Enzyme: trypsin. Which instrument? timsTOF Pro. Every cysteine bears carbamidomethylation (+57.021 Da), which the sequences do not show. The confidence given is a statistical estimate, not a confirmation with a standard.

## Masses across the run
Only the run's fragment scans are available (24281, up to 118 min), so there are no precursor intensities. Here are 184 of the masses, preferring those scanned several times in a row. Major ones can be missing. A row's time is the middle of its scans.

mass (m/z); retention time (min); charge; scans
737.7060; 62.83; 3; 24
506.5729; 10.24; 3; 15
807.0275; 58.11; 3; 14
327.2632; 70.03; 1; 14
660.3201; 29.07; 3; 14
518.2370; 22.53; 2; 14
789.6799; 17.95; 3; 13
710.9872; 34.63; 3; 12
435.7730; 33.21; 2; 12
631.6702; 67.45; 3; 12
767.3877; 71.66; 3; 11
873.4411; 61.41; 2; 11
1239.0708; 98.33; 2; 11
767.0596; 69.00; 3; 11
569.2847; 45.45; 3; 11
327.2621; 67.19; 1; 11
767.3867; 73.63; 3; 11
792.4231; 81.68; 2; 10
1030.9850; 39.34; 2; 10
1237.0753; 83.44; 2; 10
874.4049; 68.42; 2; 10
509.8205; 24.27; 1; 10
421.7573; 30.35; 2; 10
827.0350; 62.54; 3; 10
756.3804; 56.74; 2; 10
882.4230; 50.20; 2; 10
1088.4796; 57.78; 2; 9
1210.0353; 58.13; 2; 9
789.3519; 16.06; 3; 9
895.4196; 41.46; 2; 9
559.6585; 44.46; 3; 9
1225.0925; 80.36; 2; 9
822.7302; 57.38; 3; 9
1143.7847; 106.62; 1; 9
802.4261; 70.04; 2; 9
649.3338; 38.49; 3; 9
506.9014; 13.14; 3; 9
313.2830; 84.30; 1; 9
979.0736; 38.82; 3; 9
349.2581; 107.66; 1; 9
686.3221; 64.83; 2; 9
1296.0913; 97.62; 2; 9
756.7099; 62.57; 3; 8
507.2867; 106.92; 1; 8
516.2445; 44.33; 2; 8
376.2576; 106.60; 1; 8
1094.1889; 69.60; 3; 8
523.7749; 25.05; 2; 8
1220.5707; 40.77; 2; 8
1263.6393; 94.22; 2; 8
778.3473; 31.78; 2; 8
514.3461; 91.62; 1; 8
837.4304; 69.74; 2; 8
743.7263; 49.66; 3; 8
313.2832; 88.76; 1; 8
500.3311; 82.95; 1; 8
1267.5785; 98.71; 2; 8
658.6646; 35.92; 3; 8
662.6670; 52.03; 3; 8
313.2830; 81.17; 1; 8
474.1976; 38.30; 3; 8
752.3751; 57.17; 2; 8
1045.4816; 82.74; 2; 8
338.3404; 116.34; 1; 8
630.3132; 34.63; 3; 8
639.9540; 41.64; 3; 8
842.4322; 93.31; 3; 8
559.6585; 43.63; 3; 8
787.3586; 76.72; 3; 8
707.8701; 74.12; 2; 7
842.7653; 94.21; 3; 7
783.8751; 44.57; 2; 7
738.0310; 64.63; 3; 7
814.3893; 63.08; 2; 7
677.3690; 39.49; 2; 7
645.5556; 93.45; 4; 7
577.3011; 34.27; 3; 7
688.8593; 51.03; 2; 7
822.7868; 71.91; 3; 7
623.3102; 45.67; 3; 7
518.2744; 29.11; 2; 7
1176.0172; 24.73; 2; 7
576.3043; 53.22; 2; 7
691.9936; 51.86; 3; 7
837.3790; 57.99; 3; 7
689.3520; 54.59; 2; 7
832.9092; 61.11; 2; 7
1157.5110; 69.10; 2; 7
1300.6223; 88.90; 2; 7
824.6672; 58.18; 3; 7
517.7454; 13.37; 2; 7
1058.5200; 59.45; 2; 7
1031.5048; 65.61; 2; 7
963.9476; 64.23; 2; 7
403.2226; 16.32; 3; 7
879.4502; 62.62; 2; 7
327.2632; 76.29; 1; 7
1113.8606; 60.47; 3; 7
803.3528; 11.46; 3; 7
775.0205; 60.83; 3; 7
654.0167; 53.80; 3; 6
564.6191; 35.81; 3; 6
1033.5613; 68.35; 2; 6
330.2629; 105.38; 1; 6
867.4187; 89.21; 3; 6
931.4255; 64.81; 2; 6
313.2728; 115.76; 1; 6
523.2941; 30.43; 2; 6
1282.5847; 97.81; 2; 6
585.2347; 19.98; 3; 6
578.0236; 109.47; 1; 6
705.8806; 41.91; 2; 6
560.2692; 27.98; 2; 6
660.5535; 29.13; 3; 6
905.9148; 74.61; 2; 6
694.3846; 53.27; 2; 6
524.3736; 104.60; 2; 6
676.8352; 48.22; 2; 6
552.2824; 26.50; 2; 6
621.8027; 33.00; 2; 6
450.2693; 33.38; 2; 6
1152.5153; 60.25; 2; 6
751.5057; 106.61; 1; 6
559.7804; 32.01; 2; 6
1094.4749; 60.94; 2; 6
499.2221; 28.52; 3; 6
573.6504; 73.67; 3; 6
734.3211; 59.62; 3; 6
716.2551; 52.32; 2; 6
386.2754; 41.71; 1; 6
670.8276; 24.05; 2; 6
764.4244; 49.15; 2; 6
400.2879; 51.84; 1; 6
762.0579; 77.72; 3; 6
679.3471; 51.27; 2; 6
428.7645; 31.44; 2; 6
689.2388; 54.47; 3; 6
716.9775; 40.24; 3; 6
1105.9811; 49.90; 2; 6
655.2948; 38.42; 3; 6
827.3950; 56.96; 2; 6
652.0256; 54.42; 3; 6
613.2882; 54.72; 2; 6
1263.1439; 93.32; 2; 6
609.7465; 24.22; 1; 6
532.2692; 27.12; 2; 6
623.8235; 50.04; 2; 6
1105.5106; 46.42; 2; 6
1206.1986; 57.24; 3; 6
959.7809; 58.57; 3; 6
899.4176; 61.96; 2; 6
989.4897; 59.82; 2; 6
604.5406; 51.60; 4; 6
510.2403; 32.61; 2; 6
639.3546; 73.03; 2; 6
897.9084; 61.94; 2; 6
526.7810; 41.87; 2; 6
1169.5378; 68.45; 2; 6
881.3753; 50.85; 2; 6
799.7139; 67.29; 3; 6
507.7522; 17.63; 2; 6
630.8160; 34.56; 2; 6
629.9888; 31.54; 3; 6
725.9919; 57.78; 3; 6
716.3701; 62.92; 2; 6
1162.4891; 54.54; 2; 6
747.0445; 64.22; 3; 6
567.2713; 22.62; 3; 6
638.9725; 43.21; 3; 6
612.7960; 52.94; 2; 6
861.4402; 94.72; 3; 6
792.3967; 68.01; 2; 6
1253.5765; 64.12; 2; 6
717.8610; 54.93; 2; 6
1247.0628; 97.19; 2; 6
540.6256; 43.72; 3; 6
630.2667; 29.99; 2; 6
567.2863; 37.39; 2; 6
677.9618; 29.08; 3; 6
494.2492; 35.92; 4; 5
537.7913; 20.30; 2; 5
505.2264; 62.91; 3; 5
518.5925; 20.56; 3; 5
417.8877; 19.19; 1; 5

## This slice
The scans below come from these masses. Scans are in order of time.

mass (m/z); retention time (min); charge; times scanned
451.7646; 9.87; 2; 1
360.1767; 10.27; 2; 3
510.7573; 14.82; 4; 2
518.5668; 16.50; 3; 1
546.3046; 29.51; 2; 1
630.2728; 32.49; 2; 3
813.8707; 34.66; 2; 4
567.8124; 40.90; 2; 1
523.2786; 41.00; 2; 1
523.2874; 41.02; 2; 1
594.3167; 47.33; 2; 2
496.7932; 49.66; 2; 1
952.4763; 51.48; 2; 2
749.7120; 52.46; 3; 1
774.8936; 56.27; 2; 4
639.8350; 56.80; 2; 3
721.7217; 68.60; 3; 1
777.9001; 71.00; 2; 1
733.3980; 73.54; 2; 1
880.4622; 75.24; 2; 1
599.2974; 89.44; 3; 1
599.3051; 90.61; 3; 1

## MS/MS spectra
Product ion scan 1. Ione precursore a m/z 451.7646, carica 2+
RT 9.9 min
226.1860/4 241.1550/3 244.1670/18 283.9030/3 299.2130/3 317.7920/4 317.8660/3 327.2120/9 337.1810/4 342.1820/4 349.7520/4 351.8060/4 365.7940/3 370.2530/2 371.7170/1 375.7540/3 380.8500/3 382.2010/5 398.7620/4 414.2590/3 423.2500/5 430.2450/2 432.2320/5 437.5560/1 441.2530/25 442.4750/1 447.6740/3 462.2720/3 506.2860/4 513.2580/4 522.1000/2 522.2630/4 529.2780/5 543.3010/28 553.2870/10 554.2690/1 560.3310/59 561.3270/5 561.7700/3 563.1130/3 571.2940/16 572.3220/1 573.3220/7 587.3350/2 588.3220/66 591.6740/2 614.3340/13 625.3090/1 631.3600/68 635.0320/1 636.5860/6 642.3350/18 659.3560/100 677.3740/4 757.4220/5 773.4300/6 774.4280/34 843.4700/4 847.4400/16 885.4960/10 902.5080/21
Top hit: RAVNFAPK
Conf.: 90%
Other possibilities: none in contention
Marked peaks: y2 244.1670, y4 462.2720, b3 327.2120, b4 441.2530, b5 588.3220, b6 659.3560, b4-H2O 423.2500, b5-NH3 571.2940, b6-NH3 642.3350, a3 299.2130, a5 560.3310, a6 631.3600

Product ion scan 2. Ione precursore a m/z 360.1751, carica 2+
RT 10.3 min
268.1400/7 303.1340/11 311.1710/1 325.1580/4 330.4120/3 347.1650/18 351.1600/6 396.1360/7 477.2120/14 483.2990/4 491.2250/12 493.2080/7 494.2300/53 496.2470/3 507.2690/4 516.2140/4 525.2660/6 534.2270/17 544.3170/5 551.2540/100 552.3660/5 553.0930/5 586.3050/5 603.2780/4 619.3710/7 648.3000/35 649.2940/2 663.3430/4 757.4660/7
Top hit: APGFGDR
Conf.: 99%
Other possibilities: none in contention
Marked peaks: y3 347.1650, y4 494.2300, y5 551.2540, y6 648.3000, y4-NH3 477.2120, y5-NH3 534.2270

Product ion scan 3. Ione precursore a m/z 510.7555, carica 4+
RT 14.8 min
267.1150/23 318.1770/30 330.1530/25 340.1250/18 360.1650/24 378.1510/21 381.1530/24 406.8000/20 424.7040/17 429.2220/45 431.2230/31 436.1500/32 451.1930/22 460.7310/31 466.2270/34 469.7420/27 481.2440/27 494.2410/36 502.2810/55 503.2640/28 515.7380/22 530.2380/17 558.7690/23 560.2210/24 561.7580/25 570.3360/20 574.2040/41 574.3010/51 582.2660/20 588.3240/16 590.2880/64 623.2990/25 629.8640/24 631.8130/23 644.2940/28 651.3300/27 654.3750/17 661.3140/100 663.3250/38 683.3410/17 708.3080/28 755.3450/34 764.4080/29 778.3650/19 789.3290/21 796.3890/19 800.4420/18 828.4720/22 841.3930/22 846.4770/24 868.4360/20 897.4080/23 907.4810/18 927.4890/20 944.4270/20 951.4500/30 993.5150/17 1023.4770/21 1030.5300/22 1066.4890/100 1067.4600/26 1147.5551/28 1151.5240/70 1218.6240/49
Top hit: DHSNKPQSTAITVSAGQGNK
Conf.: 90%
Other possibilities: none in contention
Marked peaks: y3 318.1770, y5 503.2640, y6 574.3010, y7 661.3140, y9++ 431.2230, b3 340.1250, b5 582.2660, b10 1066.4890, b11++ 590.2880, y7-NH3 644.2940, b4-H2O 436.1500, b12-H2O++ 631.8130

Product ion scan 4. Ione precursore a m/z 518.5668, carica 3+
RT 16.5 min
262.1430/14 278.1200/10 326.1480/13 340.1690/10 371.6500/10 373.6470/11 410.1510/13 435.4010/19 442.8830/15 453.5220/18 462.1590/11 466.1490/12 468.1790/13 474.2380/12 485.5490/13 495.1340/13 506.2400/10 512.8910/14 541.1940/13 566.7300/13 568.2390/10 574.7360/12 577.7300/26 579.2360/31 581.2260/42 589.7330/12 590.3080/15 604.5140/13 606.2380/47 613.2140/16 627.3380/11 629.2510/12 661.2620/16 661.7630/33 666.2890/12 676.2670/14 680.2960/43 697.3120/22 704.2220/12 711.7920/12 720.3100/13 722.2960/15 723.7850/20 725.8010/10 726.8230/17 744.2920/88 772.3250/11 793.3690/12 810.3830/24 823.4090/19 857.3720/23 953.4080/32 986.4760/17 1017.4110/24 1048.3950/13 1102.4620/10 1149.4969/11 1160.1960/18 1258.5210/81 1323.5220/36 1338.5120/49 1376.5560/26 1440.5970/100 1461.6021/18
Top hit: LTQGHCLYSDM(ox)GR
Conf.: 99%
Other possibilities: none in contention
Marked peaks: y5 581.2260, y6 744.2920, y7 857.3720, y8 1017.4110, y9++ 577.7300, y10++ 606.2380, y12 1440.5970, b6 697.3120, b7 810.3830, y6-CH4SO 680.2960, y8-CH4SO 953.4080, y11-H2O++ 661.2620, y11-NH3++ 661.7630, y12-H2O++ 711.7920, b7-NH3 793.3690, prec-NH3+++ 512.8910

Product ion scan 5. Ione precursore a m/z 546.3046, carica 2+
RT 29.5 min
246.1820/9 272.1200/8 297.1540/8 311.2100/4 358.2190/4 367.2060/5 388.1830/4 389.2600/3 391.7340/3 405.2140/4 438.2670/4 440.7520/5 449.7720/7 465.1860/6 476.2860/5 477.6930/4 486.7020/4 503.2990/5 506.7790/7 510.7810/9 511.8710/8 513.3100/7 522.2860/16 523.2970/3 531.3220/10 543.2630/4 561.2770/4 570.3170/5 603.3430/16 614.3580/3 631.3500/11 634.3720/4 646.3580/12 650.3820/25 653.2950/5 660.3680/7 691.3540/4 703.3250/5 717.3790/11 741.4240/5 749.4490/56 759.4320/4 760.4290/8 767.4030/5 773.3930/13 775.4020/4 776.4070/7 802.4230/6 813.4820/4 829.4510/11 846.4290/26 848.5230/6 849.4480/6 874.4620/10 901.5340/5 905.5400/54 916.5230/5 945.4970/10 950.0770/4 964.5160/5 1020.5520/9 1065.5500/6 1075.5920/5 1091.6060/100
Top hit: ADGVVKFEVK
Conf.: 99%
Other possibilities: none in contention
Marked peaks: y2 246.1820, y4 522.2860, y5 650.3820, y6 749.4490, y7 848.5230, y8 905.5400, y9 1020.5520, y9++ 510.7810, b6 570.3170, b7 717.3790, b8 846.4290, b9 945.4970, prec 1091.6060, internal DGV 272.1200

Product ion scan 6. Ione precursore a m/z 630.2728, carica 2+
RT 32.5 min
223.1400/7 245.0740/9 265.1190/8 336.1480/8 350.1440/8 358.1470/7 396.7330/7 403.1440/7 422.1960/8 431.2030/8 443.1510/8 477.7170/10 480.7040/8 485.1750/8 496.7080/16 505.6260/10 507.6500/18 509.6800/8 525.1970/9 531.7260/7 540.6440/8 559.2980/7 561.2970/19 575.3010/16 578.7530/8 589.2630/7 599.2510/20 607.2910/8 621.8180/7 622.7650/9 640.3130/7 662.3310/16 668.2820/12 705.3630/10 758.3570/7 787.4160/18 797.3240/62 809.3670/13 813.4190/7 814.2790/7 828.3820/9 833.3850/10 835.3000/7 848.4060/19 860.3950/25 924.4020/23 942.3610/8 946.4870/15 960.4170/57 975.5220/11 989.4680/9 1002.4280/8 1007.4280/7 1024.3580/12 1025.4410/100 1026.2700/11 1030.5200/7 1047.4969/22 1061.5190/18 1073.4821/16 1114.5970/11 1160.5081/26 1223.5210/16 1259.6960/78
Top hit: SFTDM(ox)SADELK
Conf.: 95%
Other possibilities: none in contention
Marked peaks: y5 575.3010, y6 662.3310, y7 809.3670, y8 924.4020, y9 1025.4410, y8-CH4SO 860.3950, y9-H2O 1007.4280

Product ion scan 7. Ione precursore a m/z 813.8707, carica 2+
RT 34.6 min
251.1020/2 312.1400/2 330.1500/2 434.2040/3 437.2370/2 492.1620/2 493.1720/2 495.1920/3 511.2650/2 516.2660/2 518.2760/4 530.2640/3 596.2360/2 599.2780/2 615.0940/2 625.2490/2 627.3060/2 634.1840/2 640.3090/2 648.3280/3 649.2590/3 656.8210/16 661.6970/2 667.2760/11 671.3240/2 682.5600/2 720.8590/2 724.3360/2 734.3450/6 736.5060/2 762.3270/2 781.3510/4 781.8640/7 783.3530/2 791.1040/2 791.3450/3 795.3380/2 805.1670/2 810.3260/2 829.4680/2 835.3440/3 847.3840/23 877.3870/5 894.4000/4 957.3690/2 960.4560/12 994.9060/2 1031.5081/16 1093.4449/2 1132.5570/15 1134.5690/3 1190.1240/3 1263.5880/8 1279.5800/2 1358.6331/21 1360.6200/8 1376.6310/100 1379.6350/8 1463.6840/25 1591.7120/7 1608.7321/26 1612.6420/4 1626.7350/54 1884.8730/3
Top hit: YSPM(ox)TAINTDNVER
Conf.: 99%
Other possibilities: none in contention
Marked peaks: y7 847.3840, y8 960.4560, y9 1031.5081, y9++ 516.2660, y10 1132.5570, y11 1279.5800, y11++ 640.3090, y12 1376.6310, y13 1463.6840, b2 251.1020, b4 495.1920, b5 596.2360, b6 667.2760, b8 894.4000, y12-H2O 1358.6331, b3-H2O 330.1500, b6-H2O 649.2590, b8-NH3 877.3870, b10-NH3 1093.4449, prec 1626.7350, internal PM(ox)TAI 530.2640

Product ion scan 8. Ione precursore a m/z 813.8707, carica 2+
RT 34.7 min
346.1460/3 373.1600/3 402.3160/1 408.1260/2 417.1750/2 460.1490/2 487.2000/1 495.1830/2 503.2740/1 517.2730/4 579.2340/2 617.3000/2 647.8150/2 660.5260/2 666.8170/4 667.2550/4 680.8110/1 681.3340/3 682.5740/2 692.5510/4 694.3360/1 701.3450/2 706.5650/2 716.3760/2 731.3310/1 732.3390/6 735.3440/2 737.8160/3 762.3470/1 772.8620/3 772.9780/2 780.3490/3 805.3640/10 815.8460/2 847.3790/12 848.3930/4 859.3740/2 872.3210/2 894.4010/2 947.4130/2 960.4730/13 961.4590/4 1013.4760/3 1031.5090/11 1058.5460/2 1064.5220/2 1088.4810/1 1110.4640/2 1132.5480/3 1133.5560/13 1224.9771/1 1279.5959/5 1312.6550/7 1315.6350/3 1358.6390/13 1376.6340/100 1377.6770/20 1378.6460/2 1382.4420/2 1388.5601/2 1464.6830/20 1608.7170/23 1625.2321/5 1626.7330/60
The same precursor as scan 7 and at about the same time. The peaks in common include scan 7's b4, b8, y7, y8, y9, y10, y11 and y12.
Top hit: YSPM(ox)TAINTDNVER
Conf.: 99%
Other possibilities: none in contention
Marked peaks: y4 517.2730, y7 847.3790, y8 960.4730, y9 1031.5090, y10 1132.5480, y11 1279.5959, y12 1376.6340, y13++ 732.3390, b4 495.1830, b7 780.3490, b8 894.4010, b10 1110.4640, y9-H2O 1013.4760, y12-H2O 1358.6390, b7-H2O 762.3470, prec-NH3++ 805.3640, prec 1626.7330, internal PM(ox)TA 417.1750

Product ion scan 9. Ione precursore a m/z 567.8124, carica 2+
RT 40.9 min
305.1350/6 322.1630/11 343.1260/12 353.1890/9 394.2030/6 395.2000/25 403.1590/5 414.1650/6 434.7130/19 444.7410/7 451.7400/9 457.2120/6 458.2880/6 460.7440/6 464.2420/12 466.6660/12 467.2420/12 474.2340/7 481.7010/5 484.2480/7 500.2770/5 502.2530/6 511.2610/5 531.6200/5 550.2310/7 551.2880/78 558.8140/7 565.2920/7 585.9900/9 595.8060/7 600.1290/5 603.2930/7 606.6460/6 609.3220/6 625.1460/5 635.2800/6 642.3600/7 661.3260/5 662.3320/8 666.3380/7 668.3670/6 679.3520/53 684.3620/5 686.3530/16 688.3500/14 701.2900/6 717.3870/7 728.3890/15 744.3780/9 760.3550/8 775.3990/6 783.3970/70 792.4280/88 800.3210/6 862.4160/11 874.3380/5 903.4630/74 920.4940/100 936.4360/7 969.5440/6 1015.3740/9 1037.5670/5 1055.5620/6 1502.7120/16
Top hit: TLQLQGVGYR
Conf.: 99%
Other possibilities: none in contention
Marked peaks: y3 395.2000, y5 551.2880, y6 679.3520, y7 792.4280, y8 920.4940, y8++ 460.7440, y6-NH3 662.3320, y7-NH3 775.3990, y8-NH3 903.4630, prec-H2O++ 558.8140

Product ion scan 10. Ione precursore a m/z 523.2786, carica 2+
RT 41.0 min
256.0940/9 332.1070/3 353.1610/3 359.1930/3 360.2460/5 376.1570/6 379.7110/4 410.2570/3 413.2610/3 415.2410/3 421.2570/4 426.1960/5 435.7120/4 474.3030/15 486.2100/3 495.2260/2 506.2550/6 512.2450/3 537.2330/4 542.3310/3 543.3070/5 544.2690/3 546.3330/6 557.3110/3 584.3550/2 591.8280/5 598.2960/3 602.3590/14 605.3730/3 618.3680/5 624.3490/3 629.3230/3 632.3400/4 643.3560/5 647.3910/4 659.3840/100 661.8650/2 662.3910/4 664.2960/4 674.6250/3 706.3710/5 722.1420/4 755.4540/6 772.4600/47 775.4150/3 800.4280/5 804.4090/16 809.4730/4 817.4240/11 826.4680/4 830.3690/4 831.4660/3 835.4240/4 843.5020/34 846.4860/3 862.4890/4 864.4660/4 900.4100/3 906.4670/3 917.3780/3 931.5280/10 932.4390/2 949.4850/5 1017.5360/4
Top hit: DSALGQLSVR
Conf.: 99%
Other possibilities: none in contention
Marked peaks: y4 474.3030, y5 602.3590, y6 659.3840, y7 772.4600, y8 843.5020, y5-H2O 584.3550, y8-NH3 826.4680, b3-H2O 256.0940, b5-H2O 426.1960

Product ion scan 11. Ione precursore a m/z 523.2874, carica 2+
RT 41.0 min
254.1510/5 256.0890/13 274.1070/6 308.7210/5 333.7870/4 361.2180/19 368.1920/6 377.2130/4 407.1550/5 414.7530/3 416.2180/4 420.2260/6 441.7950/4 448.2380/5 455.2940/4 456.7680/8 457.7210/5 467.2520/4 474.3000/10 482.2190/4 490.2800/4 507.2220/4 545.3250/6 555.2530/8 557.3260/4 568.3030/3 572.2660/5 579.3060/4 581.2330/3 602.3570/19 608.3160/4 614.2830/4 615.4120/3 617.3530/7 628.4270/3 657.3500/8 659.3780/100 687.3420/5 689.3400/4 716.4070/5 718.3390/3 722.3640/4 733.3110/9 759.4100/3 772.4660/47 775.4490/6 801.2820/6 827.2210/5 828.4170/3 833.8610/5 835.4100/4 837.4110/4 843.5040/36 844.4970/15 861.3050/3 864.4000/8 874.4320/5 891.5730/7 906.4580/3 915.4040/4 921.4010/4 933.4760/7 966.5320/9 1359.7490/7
The same precursor as scan 10 and at about the same time. Recurring here: that scan's y4, y5, y6, y7 and y8.
Top hit: DSALGQLSVR
Conf.: 99%
Other possibilities: none in contention
Marked peaks: y3 361.2180, y4 474.3000, y5 602.3570, y6 659.3780, y7 772.4660, y8 843.5040, b3 274.1070, b6 572.2660, y9-H2O++ 456.7680, b3-H2O 256.0890

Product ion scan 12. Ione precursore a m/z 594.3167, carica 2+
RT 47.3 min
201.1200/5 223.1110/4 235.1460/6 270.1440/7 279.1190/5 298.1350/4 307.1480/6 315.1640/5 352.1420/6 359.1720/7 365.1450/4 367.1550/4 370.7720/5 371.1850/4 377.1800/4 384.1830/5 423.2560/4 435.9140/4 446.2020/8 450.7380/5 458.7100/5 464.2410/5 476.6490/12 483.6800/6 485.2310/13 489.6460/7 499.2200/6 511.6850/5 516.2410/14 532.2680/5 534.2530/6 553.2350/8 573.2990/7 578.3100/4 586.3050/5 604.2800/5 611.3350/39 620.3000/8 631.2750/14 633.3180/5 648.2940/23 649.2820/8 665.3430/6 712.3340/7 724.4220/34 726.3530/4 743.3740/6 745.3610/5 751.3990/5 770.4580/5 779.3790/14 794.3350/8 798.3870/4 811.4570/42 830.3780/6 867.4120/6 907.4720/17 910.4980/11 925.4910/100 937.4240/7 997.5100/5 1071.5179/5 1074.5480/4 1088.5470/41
Top hit: VYNSISTYLK
Conf.: 99%
Other possibilities: none in contention
Marked peaks: y3 423.2560, y5 611.3350, y6 724.4220, y7 811.4570, y8 925.4910, y9 1088.5470, b3 377.1800, y8-H2O 907.4720, y9-NH3 1071.5179, b3-H2O 359.1720, b4-H2O 446.2020, a2 235.1460, internal SI 201.1200, internal NSI 315.1640, internal YNS 365.1450

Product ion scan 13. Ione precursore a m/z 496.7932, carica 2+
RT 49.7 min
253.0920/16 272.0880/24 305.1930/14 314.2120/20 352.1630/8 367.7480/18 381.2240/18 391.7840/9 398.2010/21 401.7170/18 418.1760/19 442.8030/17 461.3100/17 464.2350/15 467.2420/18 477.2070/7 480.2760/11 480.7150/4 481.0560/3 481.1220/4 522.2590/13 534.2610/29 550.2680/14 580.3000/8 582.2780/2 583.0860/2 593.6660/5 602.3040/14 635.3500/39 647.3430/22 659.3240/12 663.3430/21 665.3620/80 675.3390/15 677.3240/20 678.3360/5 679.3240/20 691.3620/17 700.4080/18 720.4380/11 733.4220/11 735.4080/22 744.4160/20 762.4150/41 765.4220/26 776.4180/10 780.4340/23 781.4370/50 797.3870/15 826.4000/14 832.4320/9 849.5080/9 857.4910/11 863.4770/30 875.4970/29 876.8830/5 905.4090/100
Top hit: LVTVHDPIV
Conf.: 98%
Other possibilities: none in contention
Marked peaks: y5 580.3000, y7 780.4340, b3 314.2120, b6 665.3620, b7 762.4150, b8 875.4970, b6-H2O 647.3430, b7-H2O 744.4160, b8-H2O 857.4910, internal VHD 352.1630

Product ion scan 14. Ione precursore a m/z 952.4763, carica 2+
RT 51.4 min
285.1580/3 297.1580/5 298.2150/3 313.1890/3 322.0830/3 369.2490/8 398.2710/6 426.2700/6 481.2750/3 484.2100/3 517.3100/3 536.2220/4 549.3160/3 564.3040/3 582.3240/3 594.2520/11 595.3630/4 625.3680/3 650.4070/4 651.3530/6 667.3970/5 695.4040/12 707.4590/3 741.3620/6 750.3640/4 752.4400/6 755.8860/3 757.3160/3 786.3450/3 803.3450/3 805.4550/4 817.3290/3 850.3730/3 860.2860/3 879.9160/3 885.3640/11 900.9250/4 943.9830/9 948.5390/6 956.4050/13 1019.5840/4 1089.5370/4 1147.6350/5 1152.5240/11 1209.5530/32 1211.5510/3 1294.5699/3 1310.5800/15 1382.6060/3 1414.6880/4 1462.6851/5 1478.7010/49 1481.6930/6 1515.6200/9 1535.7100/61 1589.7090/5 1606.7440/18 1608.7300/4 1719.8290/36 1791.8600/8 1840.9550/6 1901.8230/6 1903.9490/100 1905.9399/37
Top hit: IALAGPATGPVAQYGDM(ox)QK
Conf.: 99%
Other possibilities: none in contention
Marked peaks: y5 594.2520, y6 757.3160, y7 885.3640, y8 956.4050, y10 1152.5240, y11 1209.5530, y12 1310.5800, y14 1478.7010, y15 1535.7100, y16 1606.7440, y17 1719.8290, b3 298.2150, b4 369.2490, b5 426.2700, b8 695.4040, b9 752.4400, b11 948.5390, b12 1019.5840, b13 1147.6350, y14-CH4SO 1414.6880, y16-NH3 1589.7090, a5 398.2710, prec-NH3++ 943.9830, prec 1903.9490

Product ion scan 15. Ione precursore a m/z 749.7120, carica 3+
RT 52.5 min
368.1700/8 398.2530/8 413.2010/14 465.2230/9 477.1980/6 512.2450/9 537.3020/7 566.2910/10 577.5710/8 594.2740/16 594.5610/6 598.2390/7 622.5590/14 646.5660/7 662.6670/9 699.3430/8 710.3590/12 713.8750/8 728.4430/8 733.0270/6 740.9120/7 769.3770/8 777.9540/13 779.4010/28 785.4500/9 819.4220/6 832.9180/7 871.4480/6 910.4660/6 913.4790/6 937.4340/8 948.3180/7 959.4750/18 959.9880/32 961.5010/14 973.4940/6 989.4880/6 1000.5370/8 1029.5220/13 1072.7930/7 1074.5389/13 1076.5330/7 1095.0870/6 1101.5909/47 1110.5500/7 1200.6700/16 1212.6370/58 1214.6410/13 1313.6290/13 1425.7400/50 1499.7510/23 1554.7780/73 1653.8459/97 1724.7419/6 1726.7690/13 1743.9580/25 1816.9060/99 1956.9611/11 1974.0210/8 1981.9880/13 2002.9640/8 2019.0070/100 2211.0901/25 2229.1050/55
Top hit: VETTYVENVPEGADAERVIR
Conf.: 90%
Other possibilities: none in contention
Marked peaks: y11 1212.6370, y13 1425.7400, y14 1554.7780, y15 1653.8459, y16 1816.9060, y17++ 959.4750, y18 2019.0070, y19++ 1074.5389, b5 594.2740, y14-NH3++ 769.3770, b4-H2O 413.2010

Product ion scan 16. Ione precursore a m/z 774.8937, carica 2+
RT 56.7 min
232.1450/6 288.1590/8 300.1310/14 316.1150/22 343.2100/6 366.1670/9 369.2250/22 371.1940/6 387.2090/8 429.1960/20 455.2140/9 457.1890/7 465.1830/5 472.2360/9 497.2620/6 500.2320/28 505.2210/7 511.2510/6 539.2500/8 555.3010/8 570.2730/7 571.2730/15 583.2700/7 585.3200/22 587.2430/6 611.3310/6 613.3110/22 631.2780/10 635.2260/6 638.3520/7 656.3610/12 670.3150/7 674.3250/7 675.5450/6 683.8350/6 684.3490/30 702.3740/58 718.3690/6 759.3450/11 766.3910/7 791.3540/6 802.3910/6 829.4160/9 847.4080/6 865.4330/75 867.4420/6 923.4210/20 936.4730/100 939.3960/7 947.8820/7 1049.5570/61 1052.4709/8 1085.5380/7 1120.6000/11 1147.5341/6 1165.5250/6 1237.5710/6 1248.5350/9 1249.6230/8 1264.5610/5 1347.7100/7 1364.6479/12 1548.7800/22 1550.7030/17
Top hit: ALDEAIAYGNEIAAK
Conf.: 99%
Other possibilities: none in contention
Marked peaks: y7 702.3740, y8 865.4330, y9 936.4730, y10 1049.5570, y11 1120.6000, y12 1249.6230, y13 1364.6479, b4 429.1960, b5 500.2320, b6 613.3110, b7 684.3490, b8 847.4080, b11 1147.5341, y13-NH3++ 674.3250, b8-H2O 829.4160, a5 472.2360, a6 585.3200, a7 656.3610, prec-NH3++ 766.3910, prec 1548.7800

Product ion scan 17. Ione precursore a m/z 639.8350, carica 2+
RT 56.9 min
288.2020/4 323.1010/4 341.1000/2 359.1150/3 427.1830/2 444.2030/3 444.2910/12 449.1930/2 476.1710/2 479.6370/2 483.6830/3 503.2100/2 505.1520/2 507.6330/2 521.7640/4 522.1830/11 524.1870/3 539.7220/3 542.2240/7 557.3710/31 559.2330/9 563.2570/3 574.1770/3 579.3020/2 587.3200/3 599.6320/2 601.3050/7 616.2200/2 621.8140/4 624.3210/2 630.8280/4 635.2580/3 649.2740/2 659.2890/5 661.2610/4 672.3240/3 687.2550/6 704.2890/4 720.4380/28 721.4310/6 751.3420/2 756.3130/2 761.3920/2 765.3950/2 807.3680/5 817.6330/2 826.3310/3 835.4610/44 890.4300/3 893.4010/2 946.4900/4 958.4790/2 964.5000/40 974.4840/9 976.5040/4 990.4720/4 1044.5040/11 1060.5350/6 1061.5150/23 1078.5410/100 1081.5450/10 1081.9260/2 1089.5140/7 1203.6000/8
Top hit: SINEDYIGVLR
Conf.: 99%
Other possibilities: none in contention
Marked peaks: y2 288.2020, y4 444.2910, y5 557.3710, y6 720.4380, y7 835.4610, y8 964.5000, y9 1078.5410, b4 444.2030, b5 559.2330, y8-H2O 946.4900, y9-H2O 1060.5350, y9-NH3 1061.5150, y10-H2O++ 587.3200, b4-NH3 427.1830, b6-H2O 704.2890, prec-H2O++ 630.8280, internal NED 359.1150, internal NEDY 522.1830

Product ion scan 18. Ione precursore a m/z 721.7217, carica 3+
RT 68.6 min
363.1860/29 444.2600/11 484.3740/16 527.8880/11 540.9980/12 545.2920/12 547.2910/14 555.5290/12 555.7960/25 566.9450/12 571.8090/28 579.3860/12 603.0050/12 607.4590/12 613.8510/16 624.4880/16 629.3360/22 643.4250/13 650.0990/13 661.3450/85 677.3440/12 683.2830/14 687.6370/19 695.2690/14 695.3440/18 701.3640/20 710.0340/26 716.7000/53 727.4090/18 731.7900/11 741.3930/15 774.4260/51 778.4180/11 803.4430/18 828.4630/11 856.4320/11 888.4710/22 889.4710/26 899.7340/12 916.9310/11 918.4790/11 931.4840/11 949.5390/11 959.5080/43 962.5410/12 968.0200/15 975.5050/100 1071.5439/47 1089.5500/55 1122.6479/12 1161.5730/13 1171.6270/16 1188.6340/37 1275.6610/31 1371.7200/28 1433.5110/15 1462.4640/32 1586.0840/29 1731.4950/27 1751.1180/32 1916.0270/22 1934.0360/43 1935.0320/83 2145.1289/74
Top hit: DITLRQFGTGVSNLNAISEK
Conf.: 90%
Other possibilities: none in contention
Marked peaks: y3 363.1860, y6 661.3450, y7 774.4260, y8 888.4710, y9 975.5050, y18 1935.0320, y18++ 968.0200, b6 727.4090, b8 931.4840, b10 1089.5500, b10++ 545.2920, b11 1188.6340, b12 1275.6610, b13++ 695.3440, y18-NH3++ 959.5080, b10-H2O 1071.5439, b11-NH3 1171.6270, b12-H2O++ 629.3360, b13-H2O 1371.7200

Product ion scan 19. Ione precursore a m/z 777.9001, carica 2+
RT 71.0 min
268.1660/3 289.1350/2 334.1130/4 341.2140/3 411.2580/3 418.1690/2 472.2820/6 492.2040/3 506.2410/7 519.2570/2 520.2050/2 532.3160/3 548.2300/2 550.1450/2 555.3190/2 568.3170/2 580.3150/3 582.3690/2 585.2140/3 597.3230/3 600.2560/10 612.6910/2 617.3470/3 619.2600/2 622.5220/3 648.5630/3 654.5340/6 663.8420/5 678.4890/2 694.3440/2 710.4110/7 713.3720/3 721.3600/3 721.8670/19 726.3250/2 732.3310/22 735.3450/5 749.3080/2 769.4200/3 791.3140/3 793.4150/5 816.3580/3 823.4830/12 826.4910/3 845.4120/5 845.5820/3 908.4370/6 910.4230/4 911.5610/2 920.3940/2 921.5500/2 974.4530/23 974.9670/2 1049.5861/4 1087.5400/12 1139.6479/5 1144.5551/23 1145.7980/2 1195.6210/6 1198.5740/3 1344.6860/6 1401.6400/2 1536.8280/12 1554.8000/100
Top hit: LPSLGIELPEAQCK
Conf.: 90%
Other possibilities: none in contention
Marked peaks: y4 506.2410, y6 732.3310, y7 845.4120, y8 974.4530, y9 1087.5400, y10 1144.5551, y12 1344.6860, y13++ 721.3600, b4 411.2580, b7 710.4110, b8 823.4830, b10 1049.5861, y3-NH3 418.1690, y12-H2O++ 663.8420, internal PSLGIE 597.3230

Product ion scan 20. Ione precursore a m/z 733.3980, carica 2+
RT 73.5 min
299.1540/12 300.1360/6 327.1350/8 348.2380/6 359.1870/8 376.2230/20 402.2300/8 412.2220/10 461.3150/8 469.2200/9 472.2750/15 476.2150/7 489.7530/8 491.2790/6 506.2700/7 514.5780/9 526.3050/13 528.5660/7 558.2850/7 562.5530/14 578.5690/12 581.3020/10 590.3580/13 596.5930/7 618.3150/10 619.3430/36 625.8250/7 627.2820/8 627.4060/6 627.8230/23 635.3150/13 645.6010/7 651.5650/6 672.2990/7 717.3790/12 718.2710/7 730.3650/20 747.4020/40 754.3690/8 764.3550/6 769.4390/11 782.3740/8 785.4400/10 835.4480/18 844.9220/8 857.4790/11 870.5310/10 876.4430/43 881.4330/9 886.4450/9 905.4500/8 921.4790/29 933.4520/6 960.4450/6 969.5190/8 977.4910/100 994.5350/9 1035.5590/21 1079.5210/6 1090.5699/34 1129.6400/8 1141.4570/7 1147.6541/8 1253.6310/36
Top hit: LVYITEQFPDLK
Conf.: 99%
Other possibilities: none in contention
Marked peaks: y4 472.2750, y5 619.3430, y6 747.4020, y7 876.4430, y8 977.4910, y9 1090.5699, y10 1253.6310, b3 376.2230, b5 590.3580, y10-H2O++ 618.3150

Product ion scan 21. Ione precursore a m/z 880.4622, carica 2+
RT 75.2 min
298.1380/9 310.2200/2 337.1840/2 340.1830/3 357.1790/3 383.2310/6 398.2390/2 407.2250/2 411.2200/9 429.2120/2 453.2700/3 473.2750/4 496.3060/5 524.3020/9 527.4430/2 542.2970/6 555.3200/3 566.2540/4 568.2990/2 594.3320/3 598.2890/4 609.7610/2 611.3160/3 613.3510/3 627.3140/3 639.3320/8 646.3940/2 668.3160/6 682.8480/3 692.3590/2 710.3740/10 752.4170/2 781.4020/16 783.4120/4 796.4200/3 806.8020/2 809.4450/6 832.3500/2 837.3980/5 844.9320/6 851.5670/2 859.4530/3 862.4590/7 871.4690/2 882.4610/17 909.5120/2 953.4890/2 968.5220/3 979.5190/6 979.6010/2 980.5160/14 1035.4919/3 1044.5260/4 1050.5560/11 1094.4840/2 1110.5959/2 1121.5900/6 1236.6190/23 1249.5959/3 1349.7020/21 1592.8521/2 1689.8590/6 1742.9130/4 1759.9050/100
Top hit: APEIIDAAVPFYGTPAK
Conf.: 99%
Other possibilities: none in contention
Marked peaks: y5 473.2750, y7 783.4120, y9 979.5190, y10 1050.5560, y11 1121.5900, y12 1236.6190, y13 1349.7020, y15++ 796.4200, y16++ 844.9320, b3 298.1380, b4 411.2200, b5 524.3020, b6 639.3320, b7 710.3740, b8 781.4020, y4-H2O 398.2390, b7-H2O 692.3590, b9-H2O 862.4590, prec-H2O++ 871.4690, prec 1759.9050, internal PEI 340.1830, internal PEII 453.2700, internal PFYGT 566.2540

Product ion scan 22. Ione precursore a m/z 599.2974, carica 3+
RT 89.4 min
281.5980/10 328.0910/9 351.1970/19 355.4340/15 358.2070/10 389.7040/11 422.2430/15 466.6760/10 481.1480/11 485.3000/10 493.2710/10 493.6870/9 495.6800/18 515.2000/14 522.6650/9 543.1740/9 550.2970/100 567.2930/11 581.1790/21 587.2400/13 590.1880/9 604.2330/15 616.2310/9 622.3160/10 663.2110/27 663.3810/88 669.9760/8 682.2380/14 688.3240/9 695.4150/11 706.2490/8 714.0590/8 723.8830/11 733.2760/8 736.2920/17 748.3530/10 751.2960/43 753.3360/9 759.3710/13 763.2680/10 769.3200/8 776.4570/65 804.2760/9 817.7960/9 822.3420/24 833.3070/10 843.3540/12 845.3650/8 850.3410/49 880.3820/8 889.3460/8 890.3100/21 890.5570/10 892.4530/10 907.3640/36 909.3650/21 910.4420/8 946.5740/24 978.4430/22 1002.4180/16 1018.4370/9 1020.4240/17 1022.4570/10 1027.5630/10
Top hit: GNVM(ox)DM(ox)AVGIIIGAAFGK
Conf.: 90%
Other possibilities: none in contention
Marked peaks: y3 351.1970, y4 422.2430, y5 493.2710, y6 550.2970, y7 663.3810, y8 776.4570, y10 946.5740, b8 850.3410, b9 907.3640, b5-H2O 515.2000, b6-NH3 663.2110, b7-H2O 733.2760, b8-NH3 833.3070, b9-H2O 889.3460, a8 822.3420

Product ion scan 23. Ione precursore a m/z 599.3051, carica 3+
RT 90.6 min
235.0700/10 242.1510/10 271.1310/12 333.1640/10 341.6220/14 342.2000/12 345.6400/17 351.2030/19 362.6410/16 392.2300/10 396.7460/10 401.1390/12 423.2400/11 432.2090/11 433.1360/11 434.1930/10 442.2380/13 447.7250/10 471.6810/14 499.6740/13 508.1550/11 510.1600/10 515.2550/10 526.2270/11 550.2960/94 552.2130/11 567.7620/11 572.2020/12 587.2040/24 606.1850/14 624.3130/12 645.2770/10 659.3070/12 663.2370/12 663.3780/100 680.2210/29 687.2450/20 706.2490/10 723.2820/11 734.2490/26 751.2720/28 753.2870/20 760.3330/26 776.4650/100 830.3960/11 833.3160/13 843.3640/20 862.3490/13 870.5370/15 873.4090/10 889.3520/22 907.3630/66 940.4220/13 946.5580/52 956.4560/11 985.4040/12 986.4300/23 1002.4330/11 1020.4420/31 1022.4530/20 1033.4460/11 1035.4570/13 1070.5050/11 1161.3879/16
Same precursor as scan 22. Shared peaks include that scan's b9, y3, y6, y7, y8 and y10.
Top hit: GNVM(ox)DM(ox)AVGIIIGAAFGK
Conf.: 90%
Other possibilities: none in contention
Marked peaks: y3 351.2030, y6 550.2960, y7 663.3780, y8 776.4650, y10 946.5580, b7 751.2720, b9 907.3630, b10 1020.4420, b7-NH3 734.2490, b8-NH3 833.3160, b9-CH4SO 843.3640, b9-H2O 889.3520, b10-H2O 1002.4330, a7 723.2820, internal IGA 242.1510

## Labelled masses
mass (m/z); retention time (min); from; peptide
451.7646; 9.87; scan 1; RAVNFAPK
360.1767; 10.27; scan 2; APGFGDR
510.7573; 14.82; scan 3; DHSNKPQSTAITVSAGQGNK
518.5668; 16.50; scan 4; LTQGHCLYSDM(ox)GR
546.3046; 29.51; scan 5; ADGVVKFEVK
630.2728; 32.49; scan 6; SFTDM(ox)SADELK
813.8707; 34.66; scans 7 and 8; YSPM(ox)TAINTDNVER
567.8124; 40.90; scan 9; TLQLQGVGYR
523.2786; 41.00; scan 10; DSALGQLSVR
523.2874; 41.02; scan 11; DSALGQLSVR
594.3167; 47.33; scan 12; VYNSISTYLK
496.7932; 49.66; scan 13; LVTVHDPIV
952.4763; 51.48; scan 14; IALAGPATGPVAQYGDM(ox)QK
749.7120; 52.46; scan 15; VETTYVENVPEGADAERVIR
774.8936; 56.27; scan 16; ALDEAIAYGNEIAAK
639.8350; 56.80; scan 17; SINEDYIGVLR
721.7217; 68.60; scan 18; DITLRQFGTGVSNLNAISEK
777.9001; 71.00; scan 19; LPSLGIELPEAQCK
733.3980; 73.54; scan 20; LVYITEQFPDLK
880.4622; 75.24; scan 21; APEIIDAAVPFYGTPAK
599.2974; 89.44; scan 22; GNVM(ox)DM(ox)AVGIIIGAAFGK
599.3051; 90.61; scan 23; GNVM(ox)DM(ox)AVGIIIGAAFGK